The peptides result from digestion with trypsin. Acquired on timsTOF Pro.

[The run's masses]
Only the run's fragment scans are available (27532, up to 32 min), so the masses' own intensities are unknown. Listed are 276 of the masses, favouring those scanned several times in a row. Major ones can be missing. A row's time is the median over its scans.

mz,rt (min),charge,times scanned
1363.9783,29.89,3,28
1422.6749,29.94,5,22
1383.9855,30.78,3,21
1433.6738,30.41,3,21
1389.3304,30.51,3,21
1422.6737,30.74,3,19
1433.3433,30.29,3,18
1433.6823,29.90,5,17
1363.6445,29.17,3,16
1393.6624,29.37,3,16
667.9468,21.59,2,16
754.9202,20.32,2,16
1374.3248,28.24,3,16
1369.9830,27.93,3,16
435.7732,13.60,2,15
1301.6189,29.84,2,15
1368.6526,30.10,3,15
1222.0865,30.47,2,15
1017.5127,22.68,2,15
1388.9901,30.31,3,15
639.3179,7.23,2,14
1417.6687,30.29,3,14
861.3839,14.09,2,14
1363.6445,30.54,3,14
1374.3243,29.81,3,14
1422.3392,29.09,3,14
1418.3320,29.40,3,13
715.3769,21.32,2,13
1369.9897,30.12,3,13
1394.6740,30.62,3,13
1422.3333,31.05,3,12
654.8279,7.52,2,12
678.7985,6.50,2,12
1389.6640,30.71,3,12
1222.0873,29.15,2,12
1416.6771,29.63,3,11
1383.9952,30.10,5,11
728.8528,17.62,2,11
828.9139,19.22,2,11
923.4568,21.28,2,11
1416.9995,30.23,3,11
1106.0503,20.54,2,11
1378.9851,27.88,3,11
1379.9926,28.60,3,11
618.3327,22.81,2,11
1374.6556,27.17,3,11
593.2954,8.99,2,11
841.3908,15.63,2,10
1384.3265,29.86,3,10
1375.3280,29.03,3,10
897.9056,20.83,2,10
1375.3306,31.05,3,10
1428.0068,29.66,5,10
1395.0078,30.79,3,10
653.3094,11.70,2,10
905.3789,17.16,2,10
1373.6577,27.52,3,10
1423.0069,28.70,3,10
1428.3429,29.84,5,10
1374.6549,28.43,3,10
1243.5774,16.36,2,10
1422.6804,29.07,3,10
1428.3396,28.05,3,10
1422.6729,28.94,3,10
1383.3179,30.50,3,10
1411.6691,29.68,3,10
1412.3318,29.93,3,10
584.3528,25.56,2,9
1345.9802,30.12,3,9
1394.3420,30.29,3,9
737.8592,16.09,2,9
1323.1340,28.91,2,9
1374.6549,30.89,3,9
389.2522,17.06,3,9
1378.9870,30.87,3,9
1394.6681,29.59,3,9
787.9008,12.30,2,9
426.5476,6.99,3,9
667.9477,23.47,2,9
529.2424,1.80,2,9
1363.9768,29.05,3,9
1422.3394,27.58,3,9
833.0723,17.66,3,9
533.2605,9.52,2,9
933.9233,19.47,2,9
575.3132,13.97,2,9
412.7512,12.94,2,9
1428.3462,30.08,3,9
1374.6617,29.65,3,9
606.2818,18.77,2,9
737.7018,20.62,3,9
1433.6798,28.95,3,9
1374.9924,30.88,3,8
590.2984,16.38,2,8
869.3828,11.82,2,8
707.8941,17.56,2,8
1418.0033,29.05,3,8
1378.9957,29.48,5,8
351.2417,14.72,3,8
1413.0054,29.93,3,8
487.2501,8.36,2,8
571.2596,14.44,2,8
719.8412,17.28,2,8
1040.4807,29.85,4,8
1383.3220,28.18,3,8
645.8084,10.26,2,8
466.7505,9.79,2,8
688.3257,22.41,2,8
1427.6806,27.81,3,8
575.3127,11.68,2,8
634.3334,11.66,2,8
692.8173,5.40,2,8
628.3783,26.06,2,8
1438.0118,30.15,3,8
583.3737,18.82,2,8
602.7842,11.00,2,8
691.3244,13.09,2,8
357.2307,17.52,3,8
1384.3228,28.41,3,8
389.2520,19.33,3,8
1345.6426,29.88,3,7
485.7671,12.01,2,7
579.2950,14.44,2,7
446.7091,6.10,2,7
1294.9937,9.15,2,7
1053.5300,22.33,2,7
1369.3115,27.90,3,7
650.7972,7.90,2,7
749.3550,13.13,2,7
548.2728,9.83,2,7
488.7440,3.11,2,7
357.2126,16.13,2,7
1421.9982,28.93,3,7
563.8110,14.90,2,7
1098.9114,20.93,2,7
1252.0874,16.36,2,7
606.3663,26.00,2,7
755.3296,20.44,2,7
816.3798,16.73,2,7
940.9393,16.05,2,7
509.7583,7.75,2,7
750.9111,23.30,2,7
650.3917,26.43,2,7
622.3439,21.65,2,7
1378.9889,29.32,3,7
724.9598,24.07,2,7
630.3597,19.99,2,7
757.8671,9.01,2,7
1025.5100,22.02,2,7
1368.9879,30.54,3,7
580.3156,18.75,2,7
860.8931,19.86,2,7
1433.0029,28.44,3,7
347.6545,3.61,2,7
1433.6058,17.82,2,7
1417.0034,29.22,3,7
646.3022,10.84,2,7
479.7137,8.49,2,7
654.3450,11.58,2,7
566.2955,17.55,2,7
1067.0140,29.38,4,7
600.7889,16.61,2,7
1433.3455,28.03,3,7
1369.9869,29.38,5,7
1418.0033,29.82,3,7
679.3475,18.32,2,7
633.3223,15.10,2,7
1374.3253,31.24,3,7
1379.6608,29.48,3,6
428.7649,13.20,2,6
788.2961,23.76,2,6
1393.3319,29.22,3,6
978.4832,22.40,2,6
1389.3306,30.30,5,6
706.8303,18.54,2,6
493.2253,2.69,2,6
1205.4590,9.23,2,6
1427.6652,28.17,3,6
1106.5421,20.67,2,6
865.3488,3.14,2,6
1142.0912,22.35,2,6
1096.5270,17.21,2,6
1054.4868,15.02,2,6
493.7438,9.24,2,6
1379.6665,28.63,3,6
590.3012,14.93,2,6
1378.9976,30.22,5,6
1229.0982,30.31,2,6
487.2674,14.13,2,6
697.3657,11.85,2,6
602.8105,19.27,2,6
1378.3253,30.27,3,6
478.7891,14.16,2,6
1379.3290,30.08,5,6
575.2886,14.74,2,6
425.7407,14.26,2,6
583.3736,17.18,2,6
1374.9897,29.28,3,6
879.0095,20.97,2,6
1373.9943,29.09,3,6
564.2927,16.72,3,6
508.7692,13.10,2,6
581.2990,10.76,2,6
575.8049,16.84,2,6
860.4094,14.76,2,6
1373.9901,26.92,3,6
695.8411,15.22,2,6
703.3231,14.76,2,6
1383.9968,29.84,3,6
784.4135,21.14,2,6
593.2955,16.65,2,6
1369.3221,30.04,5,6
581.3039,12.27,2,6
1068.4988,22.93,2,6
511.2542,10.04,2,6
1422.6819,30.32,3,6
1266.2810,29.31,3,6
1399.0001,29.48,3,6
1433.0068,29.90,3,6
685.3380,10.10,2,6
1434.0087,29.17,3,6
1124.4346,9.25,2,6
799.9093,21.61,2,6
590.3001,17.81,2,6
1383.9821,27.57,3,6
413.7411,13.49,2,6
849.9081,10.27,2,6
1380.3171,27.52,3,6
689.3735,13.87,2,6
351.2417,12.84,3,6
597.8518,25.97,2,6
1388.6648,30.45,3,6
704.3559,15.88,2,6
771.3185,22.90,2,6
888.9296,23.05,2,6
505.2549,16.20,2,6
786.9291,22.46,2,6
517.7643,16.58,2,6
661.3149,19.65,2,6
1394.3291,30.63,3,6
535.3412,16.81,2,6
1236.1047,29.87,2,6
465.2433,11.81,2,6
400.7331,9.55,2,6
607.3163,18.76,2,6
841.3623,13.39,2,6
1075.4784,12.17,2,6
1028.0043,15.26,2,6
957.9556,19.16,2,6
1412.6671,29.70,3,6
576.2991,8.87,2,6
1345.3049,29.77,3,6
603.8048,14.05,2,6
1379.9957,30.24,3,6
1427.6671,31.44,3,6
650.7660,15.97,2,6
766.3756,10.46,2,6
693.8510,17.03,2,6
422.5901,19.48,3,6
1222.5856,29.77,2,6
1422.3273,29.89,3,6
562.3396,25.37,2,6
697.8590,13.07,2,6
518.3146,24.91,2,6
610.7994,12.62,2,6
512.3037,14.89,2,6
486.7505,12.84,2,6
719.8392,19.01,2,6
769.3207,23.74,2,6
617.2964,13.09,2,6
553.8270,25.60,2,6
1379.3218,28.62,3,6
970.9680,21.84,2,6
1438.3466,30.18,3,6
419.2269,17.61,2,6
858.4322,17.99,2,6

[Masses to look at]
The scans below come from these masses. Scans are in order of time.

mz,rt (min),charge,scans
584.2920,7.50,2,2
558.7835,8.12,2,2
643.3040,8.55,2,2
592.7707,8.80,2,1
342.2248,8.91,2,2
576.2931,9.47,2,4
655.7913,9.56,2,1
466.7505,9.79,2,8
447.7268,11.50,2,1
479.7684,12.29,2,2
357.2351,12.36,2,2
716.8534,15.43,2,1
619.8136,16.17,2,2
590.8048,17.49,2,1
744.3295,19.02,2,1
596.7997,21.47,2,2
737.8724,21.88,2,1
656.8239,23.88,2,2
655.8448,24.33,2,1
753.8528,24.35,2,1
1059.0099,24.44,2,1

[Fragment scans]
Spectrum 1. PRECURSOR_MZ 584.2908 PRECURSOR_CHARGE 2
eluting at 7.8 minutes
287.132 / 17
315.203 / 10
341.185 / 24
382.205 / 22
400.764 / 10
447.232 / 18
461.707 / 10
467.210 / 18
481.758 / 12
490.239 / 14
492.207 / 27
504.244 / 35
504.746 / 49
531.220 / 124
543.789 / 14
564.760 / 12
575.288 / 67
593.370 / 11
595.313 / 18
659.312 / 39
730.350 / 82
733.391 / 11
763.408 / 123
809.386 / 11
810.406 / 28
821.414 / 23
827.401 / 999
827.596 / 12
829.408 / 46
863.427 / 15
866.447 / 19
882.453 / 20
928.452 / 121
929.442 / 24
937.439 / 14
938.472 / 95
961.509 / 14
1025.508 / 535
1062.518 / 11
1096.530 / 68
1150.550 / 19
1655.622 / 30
ID: AAPTPAKPM(ox)GPN 99%
Fragment ions:
ion	m/z
y3	287.13
b4	341.19
y10-H2O^2	504.24
y10-NH3^2	504.75
y5	531.22
prec-H2O^2	575.29
y6-CH4SO	595.31
y6	659.31
y7	730.35
y8-CH4SO	763.41
y8	827.40
b9-H2O	863.43
y9	928.45
b10	938.47
y10-CH4SO	961.51
y10	1025.51
y11	1096.53

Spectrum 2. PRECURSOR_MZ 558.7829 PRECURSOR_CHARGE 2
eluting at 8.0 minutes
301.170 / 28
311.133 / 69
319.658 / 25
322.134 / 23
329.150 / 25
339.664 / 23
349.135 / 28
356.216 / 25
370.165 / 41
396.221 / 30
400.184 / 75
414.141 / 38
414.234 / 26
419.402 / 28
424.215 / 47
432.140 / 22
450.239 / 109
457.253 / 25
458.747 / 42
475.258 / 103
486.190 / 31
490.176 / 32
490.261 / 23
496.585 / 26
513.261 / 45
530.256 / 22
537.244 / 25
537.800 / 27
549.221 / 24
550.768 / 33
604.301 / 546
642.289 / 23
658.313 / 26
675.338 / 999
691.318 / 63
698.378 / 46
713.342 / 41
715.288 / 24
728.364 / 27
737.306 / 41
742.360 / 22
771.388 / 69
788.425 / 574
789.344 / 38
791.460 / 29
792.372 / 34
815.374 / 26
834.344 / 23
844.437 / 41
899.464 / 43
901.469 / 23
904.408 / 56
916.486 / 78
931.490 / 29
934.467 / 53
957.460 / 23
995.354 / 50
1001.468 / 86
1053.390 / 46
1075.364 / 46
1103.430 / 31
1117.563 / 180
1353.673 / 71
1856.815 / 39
ID: EAQLAEAQTR 99%
Fragment ions:
ion	m/z
b3-H2O	311.13
b3	329.15
b4-H2O	424.22
y8-NH3^2	450.24
y4-H2O	457.25
y8^2	458.75
y4	475.26
b5	513.26
y5	604.30
y6-NH3	658.31
y6	675.34
b7	713.34
y7-NH3	771.39
y7	788.43
y8-NH3	899.46
y8	916.49

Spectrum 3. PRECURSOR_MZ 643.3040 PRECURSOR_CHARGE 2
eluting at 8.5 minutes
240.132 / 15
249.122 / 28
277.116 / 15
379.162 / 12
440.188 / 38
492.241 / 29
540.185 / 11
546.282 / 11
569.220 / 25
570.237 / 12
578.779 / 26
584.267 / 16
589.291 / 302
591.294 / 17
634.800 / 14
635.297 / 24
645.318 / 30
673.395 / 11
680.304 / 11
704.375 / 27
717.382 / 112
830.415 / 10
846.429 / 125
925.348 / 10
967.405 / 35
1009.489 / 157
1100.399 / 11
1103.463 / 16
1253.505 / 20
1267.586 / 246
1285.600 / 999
ID: (ac)-AYYSIGDVAER 90%
Fragment ions:
ion	m/z
a2	249.12
b2	277.12
y5	589.29
y8	846.43
y9	1009.49
prec	1285.60

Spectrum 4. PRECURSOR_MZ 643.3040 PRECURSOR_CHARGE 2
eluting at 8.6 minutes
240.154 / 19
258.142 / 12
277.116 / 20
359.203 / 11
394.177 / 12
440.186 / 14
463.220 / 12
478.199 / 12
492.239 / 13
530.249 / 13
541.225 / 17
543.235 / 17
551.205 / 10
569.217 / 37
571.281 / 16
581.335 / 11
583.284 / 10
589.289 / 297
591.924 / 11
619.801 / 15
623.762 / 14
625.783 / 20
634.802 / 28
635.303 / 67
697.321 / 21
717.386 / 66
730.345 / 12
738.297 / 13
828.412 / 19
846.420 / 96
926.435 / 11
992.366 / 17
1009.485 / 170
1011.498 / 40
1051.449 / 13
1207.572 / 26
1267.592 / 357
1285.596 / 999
The same precursor as scan 3 and at about the same time. Shared peaks include scan 3's b2, y5, y8 and y9.
ID: (ac)-AYYSIGDVAER 90%
Fragment ions:
ion	m/z
internal-SIG	258.14
b2	277.12
b3	440.19
y5-H2O	571.28
y5	589.29
prec-NH3^2	634.80
b6	697.32
y8-H2O	828.41
y8	846.42
y9	1009.49
prec	1285.60

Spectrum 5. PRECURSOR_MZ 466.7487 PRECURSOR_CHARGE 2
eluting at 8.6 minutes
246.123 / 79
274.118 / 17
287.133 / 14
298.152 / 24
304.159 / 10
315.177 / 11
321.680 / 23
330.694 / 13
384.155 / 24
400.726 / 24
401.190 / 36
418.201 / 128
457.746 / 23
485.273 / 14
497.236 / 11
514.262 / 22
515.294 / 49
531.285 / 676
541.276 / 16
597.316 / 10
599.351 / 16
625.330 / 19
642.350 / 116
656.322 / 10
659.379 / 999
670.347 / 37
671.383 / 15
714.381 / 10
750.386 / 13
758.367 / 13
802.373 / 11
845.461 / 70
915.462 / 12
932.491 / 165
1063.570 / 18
ID: SWKLNER 99%
Fragment ions:
ion	m/z
a2	246.12
b2	274.12
y2-NH3	287.13
y2	304.16
internal-WK	315.18
y5-NH3^2	321.68
y3	418.20
prec-H2O^2	457.75
y4-NH3	514.26
b4	515.29
y4	531.29
y5-NH3	642.35
y5	659.38
y6	845.46
prec	932.49

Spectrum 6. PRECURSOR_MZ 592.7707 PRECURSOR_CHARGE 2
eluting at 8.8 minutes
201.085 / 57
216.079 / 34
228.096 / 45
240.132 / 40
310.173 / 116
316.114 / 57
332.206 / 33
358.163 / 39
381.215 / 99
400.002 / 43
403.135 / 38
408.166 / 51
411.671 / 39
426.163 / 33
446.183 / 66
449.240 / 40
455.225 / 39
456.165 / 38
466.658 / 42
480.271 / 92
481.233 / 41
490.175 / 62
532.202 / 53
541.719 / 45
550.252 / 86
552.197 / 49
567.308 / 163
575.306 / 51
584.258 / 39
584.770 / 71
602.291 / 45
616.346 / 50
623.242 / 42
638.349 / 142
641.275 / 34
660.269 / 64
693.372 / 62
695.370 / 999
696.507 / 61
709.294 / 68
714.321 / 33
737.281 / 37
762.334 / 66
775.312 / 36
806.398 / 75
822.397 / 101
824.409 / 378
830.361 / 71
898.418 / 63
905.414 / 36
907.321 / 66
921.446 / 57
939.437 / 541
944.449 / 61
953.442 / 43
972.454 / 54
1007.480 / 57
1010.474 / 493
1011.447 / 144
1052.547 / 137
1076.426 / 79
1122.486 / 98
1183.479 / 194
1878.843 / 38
ID: SSADEGASVAYK 99%
Fragment ions:
ion	m/z
b3-H2O	228.10
y2	310.17
internal-ADE	316.11
y3	381.22
b5	490.18
y5	567.31
prec-NH3^2	584.26
y6	638.35
y7	695.37
y8-H2O	806.40
y8	824.41
y9	939.44
y10	1010.47

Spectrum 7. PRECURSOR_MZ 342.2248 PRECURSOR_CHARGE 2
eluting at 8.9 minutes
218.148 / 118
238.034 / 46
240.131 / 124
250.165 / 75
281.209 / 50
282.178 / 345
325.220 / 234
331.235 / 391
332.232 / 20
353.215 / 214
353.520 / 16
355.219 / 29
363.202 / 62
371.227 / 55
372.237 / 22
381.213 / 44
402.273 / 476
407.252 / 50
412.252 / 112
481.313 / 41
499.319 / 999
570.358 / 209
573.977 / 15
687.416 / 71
ID: IAPAIAK 80%; or LAPIAAK 10%
Fragment ions (top candidate):
ion	m/z
y2	218.15
internal-APA	240.13
y5^2	250.17
b3	282.18
a4	325.22
y3	331.24
b4	353.22
y4	402.27
y5	499.32
y6	570.36

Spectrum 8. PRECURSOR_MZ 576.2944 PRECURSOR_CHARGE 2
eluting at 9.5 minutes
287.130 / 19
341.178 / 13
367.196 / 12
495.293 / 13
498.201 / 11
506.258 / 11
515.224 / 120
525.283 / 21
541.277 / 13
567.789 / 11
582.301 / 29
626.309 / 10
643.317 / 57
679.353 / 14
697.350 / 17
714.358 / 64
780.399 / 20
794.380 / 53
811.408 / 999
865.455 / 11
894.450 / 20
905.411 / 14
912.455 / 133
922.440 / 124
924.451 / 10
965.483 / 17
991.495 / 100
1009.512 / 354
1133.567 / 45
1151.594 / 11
Compared with scan 1, the neutral mass is about 15.99 Da lighter. Shared peaks include that scan's b4 and y3. Shifted by that mass: that scan's y5 to 515.22, y6 to 643.32, y7 to 714.36, y8 to 811.41, y9 to 912.46.
ID: AAPTPAKPMGPN 99%
Fragment ions:
ion	m/z
y3	287.13
b4	341.18
internal-APTP	367.20
internal-PTPAK	495.29
y5-NH3	498.20
y5	515.22
internal-PAKPM	525.28
prec-NH3^2	567.79
internal-PAKPMG	582.30
y6	643.32
y7	714.36
y8-NH3	794.38
y8	811.41
b9	865.46
y9-H2O	894.45
y9	912.46
y10-H2O	991.50
y10	1009.51

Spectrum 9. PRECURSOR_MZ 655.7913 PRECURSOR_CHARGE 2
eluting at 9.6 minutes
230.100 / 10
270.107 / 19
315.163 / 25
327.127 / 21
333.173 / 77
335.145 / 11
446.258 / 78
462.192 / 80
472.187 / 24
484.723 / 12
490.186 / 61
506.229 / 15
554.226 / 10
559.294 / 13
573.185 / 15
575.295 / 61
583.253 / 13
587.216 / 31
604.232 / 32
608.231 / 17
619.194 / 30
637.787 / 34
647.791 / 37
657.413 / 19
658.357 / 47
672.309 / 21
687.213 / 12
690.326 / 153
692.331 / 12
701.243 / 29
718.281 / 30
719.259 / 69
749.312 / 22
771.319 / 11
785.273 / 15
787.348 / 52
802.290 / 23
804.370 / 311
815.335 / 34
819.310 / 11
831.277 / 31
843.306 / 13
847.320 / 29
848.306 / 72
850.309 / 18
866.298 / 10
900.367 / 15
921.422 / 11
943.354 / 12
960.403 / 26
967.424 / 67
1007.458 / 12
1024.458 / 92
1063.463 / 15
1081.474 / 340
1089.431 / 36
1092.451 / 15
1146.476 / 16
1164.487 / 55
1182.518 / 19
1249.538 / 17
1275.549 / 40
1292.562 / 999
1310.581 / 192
ID: QTGGYNDEIEGK 99%
Fragment ions:
ion	m/z
b3-NH3	270.11
y3-H2O	315.16
b4-NH3	327.13
y3	333.17
y4	446.26
b5-NH3	490.19
y5	575.30
y11-NH3^2	583.25
b6-NH3	604.23
y6-H2O	672.31
y6	690.33
b7-H2O	718.28
b7-NH3	719.26
y7-NH3	787.35
y7	804.37
b8-H2O	847.32
b8-NH3	848.31
b9-H2O	960.40
y8	967.42
y9	1024.46
y10-H2O	1063.46
y10	1081.47
b10-H2O	1089.43
b11-H2O	1146.48
b11	1164.49
y11	1182.52
prec	1310.58

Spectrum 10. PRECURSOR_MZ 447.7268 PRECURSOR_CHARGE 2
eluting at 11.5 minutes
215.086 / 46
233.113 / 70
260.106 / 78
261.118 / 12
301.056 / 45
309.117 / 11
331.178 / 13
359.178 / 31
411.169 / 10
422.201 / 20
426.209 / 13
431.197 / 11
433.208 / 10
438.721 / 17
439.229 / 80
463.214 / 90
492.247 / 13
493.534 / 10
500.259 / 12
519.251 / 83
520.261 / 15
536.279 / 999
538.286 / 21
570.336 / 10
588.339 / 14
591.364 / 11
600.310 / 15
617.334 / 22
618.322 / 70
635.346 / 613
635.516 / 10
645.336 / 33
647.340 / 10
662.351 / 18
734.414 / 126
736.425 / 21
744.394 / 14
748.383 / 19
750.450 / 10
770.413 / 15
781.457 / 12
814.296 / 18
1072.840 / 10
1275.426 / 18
ID: C(cam)VVPYTR 98%
Fragment ions:
ion	m/z
b2	260.11
a3	331.18
b3	359.18
y3-NH3	422.20
prec-H2O^2	438.72
y3	439.23
y4-NH3	519.25
y4	536.28
y5-H2O	617.33
y5-NH3	618.32
y5	635.35
y6	734.41

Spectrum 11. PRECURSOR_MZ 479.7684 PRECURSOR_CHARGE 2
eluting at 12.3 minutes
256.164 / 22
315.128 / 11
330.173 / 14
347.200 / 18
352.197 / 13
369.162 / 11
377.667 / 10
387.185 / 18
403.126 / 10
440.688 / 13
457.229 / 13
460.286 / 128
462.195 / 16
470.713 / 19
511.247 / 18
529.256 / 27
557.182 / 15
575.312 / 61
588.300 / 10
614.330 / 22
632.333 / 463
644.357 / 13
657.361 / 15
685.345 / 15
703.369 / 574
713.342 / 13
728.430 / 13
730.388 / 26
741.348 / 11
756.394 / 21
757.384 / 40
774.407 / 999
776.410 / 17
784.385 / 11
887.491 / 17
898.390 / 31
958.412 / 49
ID: ALAAGDLTAR 99%
Fragment ions:
ion	m/z
b3	256.16
internal-AAGD	315.13
y3-NH3	330.17
y3	347.20
internal-GDLT	387.19
y4	460.29
y5	575.31
y6	632.33
y7	703.37
y8-H2O	756.39
y8-NH3	757.38
y8	774.41
y9	887.49

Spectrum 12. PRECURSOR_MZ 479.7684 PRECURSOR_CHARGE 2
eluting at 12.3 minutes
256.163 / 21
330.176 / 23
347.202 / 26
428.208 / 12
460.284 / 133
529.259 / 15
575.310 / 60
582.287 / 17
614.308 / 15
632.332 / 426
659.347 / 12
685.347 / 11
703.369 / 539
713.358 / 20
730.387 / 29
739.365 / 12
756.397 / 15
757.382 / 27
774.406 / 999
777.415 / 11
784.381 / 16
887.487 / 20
The same precursor as scan 11 and at about the same time. Shared peaks include that scan's b3, y3, y4, y5, y6, y7, y8 and y9.
ID: ALAAGDLTAR 99%
Fragment ions:
ion	m/z
b3	256.16
y3-NH3	330.18
y3	347.20
y4	460.28
y5	575.31
y6	632.33
y7	703.37
y8-H2O	756.40
y8-NH3	757.38
y8	774.41
y9	887.49

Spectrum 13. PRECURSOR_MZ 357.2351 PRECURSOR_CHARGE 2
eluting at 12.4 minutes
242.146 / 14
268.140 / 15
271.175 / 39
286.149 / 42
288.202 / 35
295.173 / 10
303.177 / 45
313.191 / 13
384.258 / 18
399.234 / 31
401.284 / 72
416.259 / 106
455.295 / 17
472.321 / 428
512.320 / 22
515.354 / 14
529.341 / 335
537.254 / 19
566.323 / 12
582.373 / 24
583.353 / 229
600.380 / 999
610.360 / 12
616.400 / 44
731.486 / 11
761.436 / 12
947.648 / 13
ID: LAGALLR 99%
Fragment ions:
ion	m/z
b3	242.15
y2-NH3	271.18
y2	288.20
b4-H2O	295.17
y3-NH3	384.26
y3	401.28
y4-NH3	455.30
y4	472.32
y5-NH3	512.32
y5	529.34
y6-NH3	583.35
y6	600.38

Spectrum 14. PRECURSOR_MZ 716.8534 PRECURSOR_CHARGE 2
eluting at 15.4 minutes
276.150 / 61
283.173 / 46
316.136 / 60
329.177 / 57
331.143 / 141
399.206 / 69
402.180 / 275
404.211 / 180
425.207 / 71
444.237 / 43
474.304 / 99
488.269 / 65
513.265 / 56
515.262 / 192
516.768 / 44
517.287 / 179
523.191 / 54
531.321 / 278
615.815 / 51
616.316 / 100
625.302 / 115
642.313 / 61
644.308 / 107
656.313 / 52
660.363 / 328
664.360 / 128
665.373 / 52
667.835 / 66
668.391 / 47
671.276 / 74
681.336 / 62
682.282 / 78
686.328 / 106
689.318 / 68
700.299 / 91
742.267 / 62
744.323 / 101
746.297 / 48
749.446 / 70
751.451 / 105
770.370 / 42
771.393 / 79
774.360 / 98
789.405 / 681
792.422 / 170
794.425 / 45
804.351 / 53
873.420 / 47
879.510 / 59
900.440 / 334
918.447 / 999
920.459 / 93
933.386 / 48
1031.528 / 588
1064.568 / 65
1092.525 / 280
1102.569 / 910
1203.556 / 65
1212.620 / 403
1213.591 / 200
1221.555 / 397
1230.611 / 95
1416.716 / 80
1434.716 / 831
ID: AMQALEEEGVVTR 99%
Fragment ions:
ion	m/z
b3	331.14
b4	402.18
y4	474.30
b5	515.26
y5	531.32
y11^2	615.82
b6	644.31
y6	660.36
y12^2	681.34
y7-H2O	771.39
y7	789.41
y8-H2O	900.44
y8	918.45
y9	1031.53
y10	1102.57
y11-H2O	1212.62
y11-NH3	1213.59
y11	1230.61

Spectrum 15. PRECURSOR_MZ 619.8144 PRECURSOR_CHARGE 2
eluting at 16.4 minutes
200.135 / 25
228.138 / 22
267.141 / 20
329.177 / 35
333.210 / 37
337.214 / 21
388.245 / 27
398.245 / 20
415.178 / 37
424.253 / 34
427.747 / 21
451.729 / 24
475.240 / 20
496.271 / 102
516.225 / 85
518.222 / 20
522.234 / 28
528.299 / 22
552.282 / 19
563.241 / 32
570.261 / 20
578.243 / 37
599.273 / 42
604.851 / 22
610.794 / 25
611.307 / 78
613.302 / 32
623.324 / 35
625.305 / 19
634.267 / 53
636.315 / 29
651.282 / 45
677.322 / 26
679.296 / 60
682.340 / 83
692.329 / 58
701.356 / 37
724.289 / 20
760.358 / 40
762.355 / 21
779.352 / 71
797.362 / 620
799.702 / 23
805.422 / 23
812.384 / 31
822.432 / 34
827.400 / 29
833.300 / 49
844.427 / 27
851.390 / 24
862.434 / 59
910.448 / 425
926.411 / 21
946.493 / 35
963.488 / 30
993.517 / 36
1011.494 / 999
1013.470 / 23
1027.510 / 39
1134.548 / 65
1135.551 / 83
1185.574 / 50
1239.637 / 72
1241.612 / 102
ID: NITIDADYVSK 99%
Fragment ions:
ion	m/z
a2	200.14
b2	228.14
b3	329.18
y3	333.21
internal-IDAD	415.18
b4-H2O	424.25
y4	496.27
y5	611.31
y6	682.34
y7-H2O	779.35
y7	797.36
y8	910.45
y9	1011.49

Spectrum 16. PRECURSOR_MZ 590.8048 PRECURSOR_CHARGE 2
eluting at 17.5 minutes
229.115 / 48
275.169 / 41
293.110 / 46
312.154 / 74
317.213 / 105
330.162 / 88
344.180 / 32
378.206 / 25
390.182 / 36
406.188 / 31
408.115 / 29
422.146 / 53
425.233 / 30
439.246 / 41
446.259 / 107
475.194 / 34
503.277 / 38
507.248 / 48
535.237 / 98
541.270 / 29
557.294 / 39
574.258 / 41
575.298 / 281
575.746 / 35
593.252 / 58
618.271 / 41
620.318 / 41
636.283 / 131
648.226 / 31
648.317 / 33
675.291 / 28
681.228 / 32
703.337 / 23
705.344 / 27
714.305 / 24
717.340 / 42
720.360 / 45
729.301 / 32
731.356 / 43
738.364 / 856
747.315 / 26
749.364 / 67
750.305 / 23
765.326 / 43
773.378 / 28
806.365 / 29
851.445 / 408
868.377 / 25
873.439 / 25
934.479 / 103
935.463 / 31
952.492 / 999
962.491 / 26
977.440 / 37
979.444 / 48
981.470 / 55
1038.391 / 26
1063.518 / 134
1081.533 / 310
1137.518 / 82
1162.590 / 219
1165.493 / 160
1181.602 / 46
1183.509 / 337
ID: VETLYEELGK 99%
Fragment ions:
ion	m/z
b2	229.12
internal-YE	293.11
b3-H2O	312.15
y3	317.21
b3	330.16
internal-ETL	344.18
b4-H2O	425.23
y4	446.26
internal-LYEE	535.24
y9^2	541.27
y5-H2O	557.29
y5	575.30
b6-H2O	717.34
y6-H2O	720.36
y6	738.36
y7	851.45
y8-H2O	934.48
y8-NH3	935.46
y8	952.49
y9-H2O	1063.52
y9	1081.53

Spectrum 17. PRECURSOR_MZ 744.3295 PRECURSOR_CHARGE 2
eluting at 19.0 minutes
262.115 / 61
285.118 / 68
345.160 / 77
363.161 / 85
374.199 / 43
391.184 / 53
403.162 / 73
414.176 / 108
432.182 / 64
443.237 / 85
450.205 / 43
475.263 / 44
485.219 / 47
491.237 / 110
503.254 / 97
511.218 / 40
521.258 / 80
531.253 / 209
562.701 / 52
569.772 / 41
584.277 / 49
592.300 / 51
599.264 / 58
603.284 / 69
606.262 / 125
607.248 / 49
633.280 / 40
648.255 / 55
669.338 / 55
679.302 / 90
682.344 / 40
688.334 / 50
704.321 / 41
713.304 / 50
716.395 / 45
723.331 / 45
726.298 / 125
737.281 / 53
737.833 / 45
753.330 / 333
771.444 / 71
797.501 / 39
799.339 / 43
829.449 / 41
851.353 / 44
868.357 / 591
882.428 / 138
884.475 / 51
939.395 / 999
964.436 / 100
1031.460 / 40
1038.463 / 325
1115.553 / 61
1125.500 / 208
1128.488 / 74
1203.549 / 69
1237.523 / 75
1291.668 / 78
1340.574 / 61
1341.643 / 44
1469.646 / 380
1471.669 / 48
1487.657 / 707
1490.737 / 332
ID: FGGTSVADFDAMNR 99%
Fragment ions:
ion	m/z
b3	262.12
b4	363.16
b5-H2O	432.18
y4	491.24
y9-NH3^2	511.22
b6-H2O	531.25
y5	606.26
y12-H2O^2	633.28
y6	753.33
y7	868.36
y8	939.40
y9	1038.46
y10	1125.50
y13	1340.57
prec	1487.66

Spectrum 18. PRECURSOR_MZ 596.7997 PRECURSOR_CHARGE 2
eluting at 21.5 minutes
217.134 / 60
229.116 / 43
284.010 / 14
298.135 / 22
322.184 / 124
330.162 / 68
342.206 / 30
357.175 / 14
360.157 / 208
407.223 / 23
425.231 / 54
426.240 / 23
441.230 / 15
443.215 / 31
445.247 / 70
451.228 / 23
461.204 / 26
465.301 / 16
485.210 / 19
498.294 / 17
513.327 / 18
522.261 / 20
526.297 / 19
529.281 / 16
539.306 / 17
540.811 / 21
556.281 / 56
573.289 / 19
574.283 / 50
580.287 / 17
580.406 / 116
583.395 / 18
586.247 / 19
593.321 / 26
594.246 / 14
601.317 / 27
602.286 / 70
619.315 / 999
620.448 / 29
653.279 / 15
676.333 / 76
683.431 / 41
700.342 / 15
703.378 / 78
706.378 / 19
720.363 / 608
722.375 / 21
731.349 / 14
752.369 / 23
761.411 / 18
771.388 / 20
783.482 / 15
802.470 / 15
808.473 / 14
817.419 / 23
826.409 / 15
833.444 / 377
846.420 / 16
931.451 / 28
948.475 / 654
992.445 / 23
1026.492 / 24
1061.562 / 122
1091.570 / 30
ID: MLDLTPAEFR 99%
Fragment ions:
ion	m/z
a2	217.13
internal-LD	229.12
internal-PAE	298.14
y2	322.18
internal-DLT	330.16
b3	360.16
y3	451.23
y4	522.26
b5-H2O	556.28
b5	574.28
y5-H2O	601.32
y5-NH3	602.29
y5	619.32
y6	720.36
y7	833.44
y8-NH3	931.45
y8	948.48
y9	1061.56

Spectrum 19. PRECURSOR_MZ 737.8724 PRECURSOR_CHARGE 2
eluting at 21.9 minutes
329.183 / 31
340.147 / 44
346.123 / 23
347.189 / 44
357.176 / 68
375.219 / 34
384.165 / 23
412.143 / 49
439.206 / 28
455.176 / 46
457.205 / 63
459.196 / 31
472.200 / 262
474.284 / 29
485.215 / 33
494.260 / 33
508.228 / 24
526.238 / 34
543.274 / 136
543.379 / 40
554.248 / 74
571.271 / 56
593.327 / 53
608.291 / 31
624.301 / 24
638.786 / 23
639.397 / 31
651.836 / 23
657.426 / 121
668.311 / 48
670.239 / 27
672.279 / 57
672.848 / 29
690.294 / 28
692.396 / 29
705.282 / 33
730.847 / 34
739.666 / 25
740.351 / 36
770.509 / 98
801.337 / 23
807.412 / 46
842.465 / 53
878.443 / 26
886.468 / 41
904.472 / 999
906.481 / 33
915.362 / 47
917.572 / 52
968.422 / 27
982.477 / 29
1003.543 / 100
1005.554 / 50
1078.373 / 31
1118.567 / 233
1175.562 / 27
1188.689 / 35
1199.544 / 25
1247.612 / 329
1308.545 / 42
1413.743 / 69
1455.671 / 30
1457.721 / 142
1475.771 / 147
ID: NIEDVPDVVFAEK 99%
Fragment ions:
ion	m/z
a3	329.18
b3-NH3	340.15
y3	347.19
b3	357.18
b4-NH3	455.18
b4	472.20
y4	494.26
a5	543.27
b5-NH3	554.25
b5	571.27
y5	593.33
y11^2	624.30
y6	692.40
y7	807.41
y8-H2O	886.47
y8	904.47
y9	1003.54
y10	1118.57
y11	1247.61

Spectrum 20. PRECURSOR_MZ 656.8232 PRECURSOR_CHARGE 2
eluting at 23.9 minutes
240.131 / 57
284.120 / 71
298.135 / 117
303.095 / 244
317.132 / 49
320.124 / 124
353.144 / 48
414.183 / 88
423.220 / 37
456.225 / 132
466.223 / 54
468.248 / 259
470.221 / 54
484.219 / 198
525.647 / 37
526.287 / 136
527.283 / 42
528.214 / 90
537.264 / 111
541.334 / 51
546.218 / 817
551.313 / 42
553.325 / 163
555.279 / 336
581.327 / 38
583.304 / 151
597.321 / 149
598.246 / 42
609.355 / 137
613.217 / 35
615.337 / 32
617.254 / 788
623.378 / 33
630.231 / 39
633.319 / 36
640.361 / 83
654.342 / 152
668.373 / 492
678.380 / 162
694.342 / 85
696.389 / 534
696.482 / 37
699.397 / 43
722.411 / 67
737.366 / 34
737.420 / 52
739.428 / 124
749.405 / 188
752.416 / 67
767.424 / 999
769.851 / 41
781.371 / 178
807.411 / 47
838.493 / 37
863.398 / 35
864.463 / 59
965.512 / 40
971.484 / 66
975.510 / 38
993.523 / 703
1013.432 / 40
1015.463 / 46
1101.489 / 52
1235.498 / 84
ID: LVSPEGLAPEWD 90%
Fragment ions:
ion	m/z
y2	320.12
internal-APEW	484.22
b5	526.29
y4-H2O	528.21
y4	546.22
b6	583.30
y5	617.25
b7-H2O	678.38
b7	696.39
a8	739.43
b8-H2O	749.41
b8	767.42
b10-H2O	975.51
b10	993.52

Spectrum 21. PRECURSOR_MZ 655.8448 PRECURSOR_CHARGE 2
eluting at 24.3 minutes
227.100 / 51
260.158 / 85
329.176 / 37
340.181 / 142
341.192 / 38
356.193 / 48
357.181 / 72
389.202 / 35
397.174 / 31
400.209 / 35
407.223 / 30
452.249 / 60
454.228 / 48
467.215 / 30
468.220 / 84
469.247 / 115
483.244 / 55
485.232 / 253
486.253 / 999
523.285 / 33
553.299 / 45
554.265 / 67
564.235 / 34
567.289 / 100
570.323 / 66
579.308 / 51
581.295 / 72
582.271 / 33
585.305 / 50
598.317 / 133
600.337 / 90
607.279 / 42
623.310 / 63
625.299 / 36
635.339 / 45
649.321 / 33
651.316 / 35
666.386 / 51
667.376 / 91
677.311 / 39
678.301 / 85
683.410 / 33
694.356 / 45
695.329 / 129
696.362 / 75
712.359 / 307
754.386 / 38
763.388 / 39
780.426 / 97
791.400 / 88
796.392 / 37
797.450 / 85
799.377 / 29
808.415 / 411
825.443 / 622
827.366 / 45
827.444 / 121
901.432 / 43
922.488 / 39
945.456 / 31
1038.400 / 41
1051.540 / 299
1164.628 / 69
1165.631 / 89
ID: AGLNEINLPELQ 99%
Fragment ions:
ion	m/z
internal-PE	227.10
y2	260.16
b4	356.19
y3	389.20
internal-NLPE	454.23
b5	485.23
y4	486.25
a6	570.32
b6-NH3	581.30
b6	598.32
b7-H2O	694.36
b7-NH3	695.33
y6-NH3	696.36
b7	712.36
a8	797.45
b8-NH3	808.42
b8	825.44
b9	922.49
b10	1051.54
b11	1164.63
b11 isotope	1165.63

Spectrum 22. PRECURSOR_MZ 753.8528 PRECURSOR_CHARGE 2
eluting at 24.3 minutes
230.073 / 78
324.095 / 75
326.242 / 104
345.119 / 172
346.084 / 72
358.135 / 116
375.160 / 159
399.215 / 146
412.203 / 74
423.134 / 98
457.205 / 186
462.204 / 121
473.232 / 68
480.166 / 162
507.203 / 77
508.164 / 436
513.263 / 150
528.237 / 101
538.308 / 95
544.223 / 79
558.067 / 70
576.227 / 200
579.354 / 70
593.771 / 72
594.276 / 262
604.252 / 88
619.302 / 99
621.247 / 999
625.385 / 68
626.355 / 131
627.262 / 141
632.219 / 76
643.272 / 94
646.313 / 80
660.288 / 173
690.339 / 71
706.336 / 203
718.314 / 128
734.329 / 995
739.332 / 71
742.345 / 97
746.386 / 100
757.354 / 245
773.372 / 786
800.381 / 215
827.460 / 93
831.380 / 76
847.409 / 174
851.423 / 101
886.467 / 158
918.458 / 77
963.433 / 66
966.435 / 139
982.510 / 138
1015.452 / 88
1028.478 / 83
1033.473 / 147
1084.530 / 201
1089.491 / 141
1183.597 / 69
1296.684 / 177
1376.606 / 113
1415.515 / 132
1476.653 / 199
ID: NDDYLILDAVNNQ 99%
Fragment ions:
ion	m/z
b2	230.07
y3-NH3	358.14
y3	375.16
y4-NH3	457.21
a4	480.17
internal-DDYL	507.20
b4	508.16
y5-NH3	528.24
b5	621.25
y6	660.29
a6	706.34
b6	734.33
y7	773.37
b7	847.41
y9-NH3	982.51
b9-H2O	1015.45
b9	1033.47

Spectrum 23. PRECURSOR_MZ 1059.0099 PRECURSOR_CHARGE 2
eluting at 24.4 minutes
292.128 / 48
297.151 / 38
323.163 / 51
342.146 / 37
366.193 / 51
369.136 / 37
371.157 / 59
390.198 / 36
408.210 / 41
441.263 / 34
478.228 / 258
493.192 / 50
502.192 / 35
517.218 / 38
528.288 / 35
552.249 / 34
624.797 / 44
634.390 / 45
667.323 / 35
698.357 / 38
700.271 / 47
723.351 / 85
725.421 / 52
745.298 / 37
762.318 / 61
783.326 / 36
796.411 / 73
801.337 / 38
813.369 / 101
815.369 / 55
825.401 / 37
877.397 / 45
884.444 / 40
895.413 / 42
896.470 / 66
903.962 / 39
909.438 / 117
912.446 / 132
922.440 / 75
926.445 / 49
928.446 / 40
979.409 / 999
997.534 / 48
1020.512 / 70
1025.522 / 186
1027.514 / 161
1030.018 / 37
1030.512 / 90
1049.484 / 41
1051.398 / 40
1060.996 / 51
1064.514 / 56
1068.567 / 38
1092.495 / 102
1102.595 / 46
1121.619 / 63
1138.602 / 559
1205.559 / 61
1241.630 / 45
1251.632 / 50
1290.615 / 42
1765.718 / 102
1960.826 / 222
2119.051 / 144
ID: IVDAQGNDVLIPGTDMPAQY 90%
Fragment ions:
ion	m/z
y2-H2O	292.13
internal-PGTD	371.16
y4	478.23
internal-PGTDM	502.19
b8	813.37
a9	884.44
b9-NH3	895.41
b9	912.45
y9	979.41
b10	1025.52
y10	1092.50
b11	1138.60

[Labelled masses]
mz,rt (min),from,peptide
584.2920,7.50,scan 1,AAPTPAKPM(ox)GPN
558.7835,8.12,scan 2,EAQLAEAQTR
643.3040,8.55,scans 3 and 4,(ac)-AYYSIGDVAER
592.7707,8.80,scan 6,SSADEGASVAYK
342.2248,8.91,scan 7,IAPAIAK (uncertain)
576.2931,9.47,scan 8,AAPTPAKPMGPN
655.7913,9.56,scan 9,QTGGYNDEIEGK
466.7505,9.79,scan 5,SWKLNER
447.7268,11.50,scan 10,C(cam)VVPYTR
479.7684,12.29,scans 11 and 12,ALAAGDLTAR
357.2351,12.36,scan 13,LAGALLR
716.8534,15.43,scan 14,AMQALEEEGVVTR
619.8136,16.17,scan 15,NITIDADYVSK
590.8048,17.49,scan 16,VETLYEELGK
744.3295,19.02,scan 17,FGGTSVADFDAMNR
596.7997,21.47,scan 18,MLDLTPAEFR
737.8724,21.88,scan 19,NIEDVPDVVFAEK
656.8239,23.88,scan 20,LVSPEGLAPEWD
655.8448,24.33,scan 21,AGLNEINLPELQ
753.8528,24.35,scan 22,NDDYLILDAVNNQ
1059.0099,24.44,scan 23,IVDAQGNDVLIPGTDMPAQY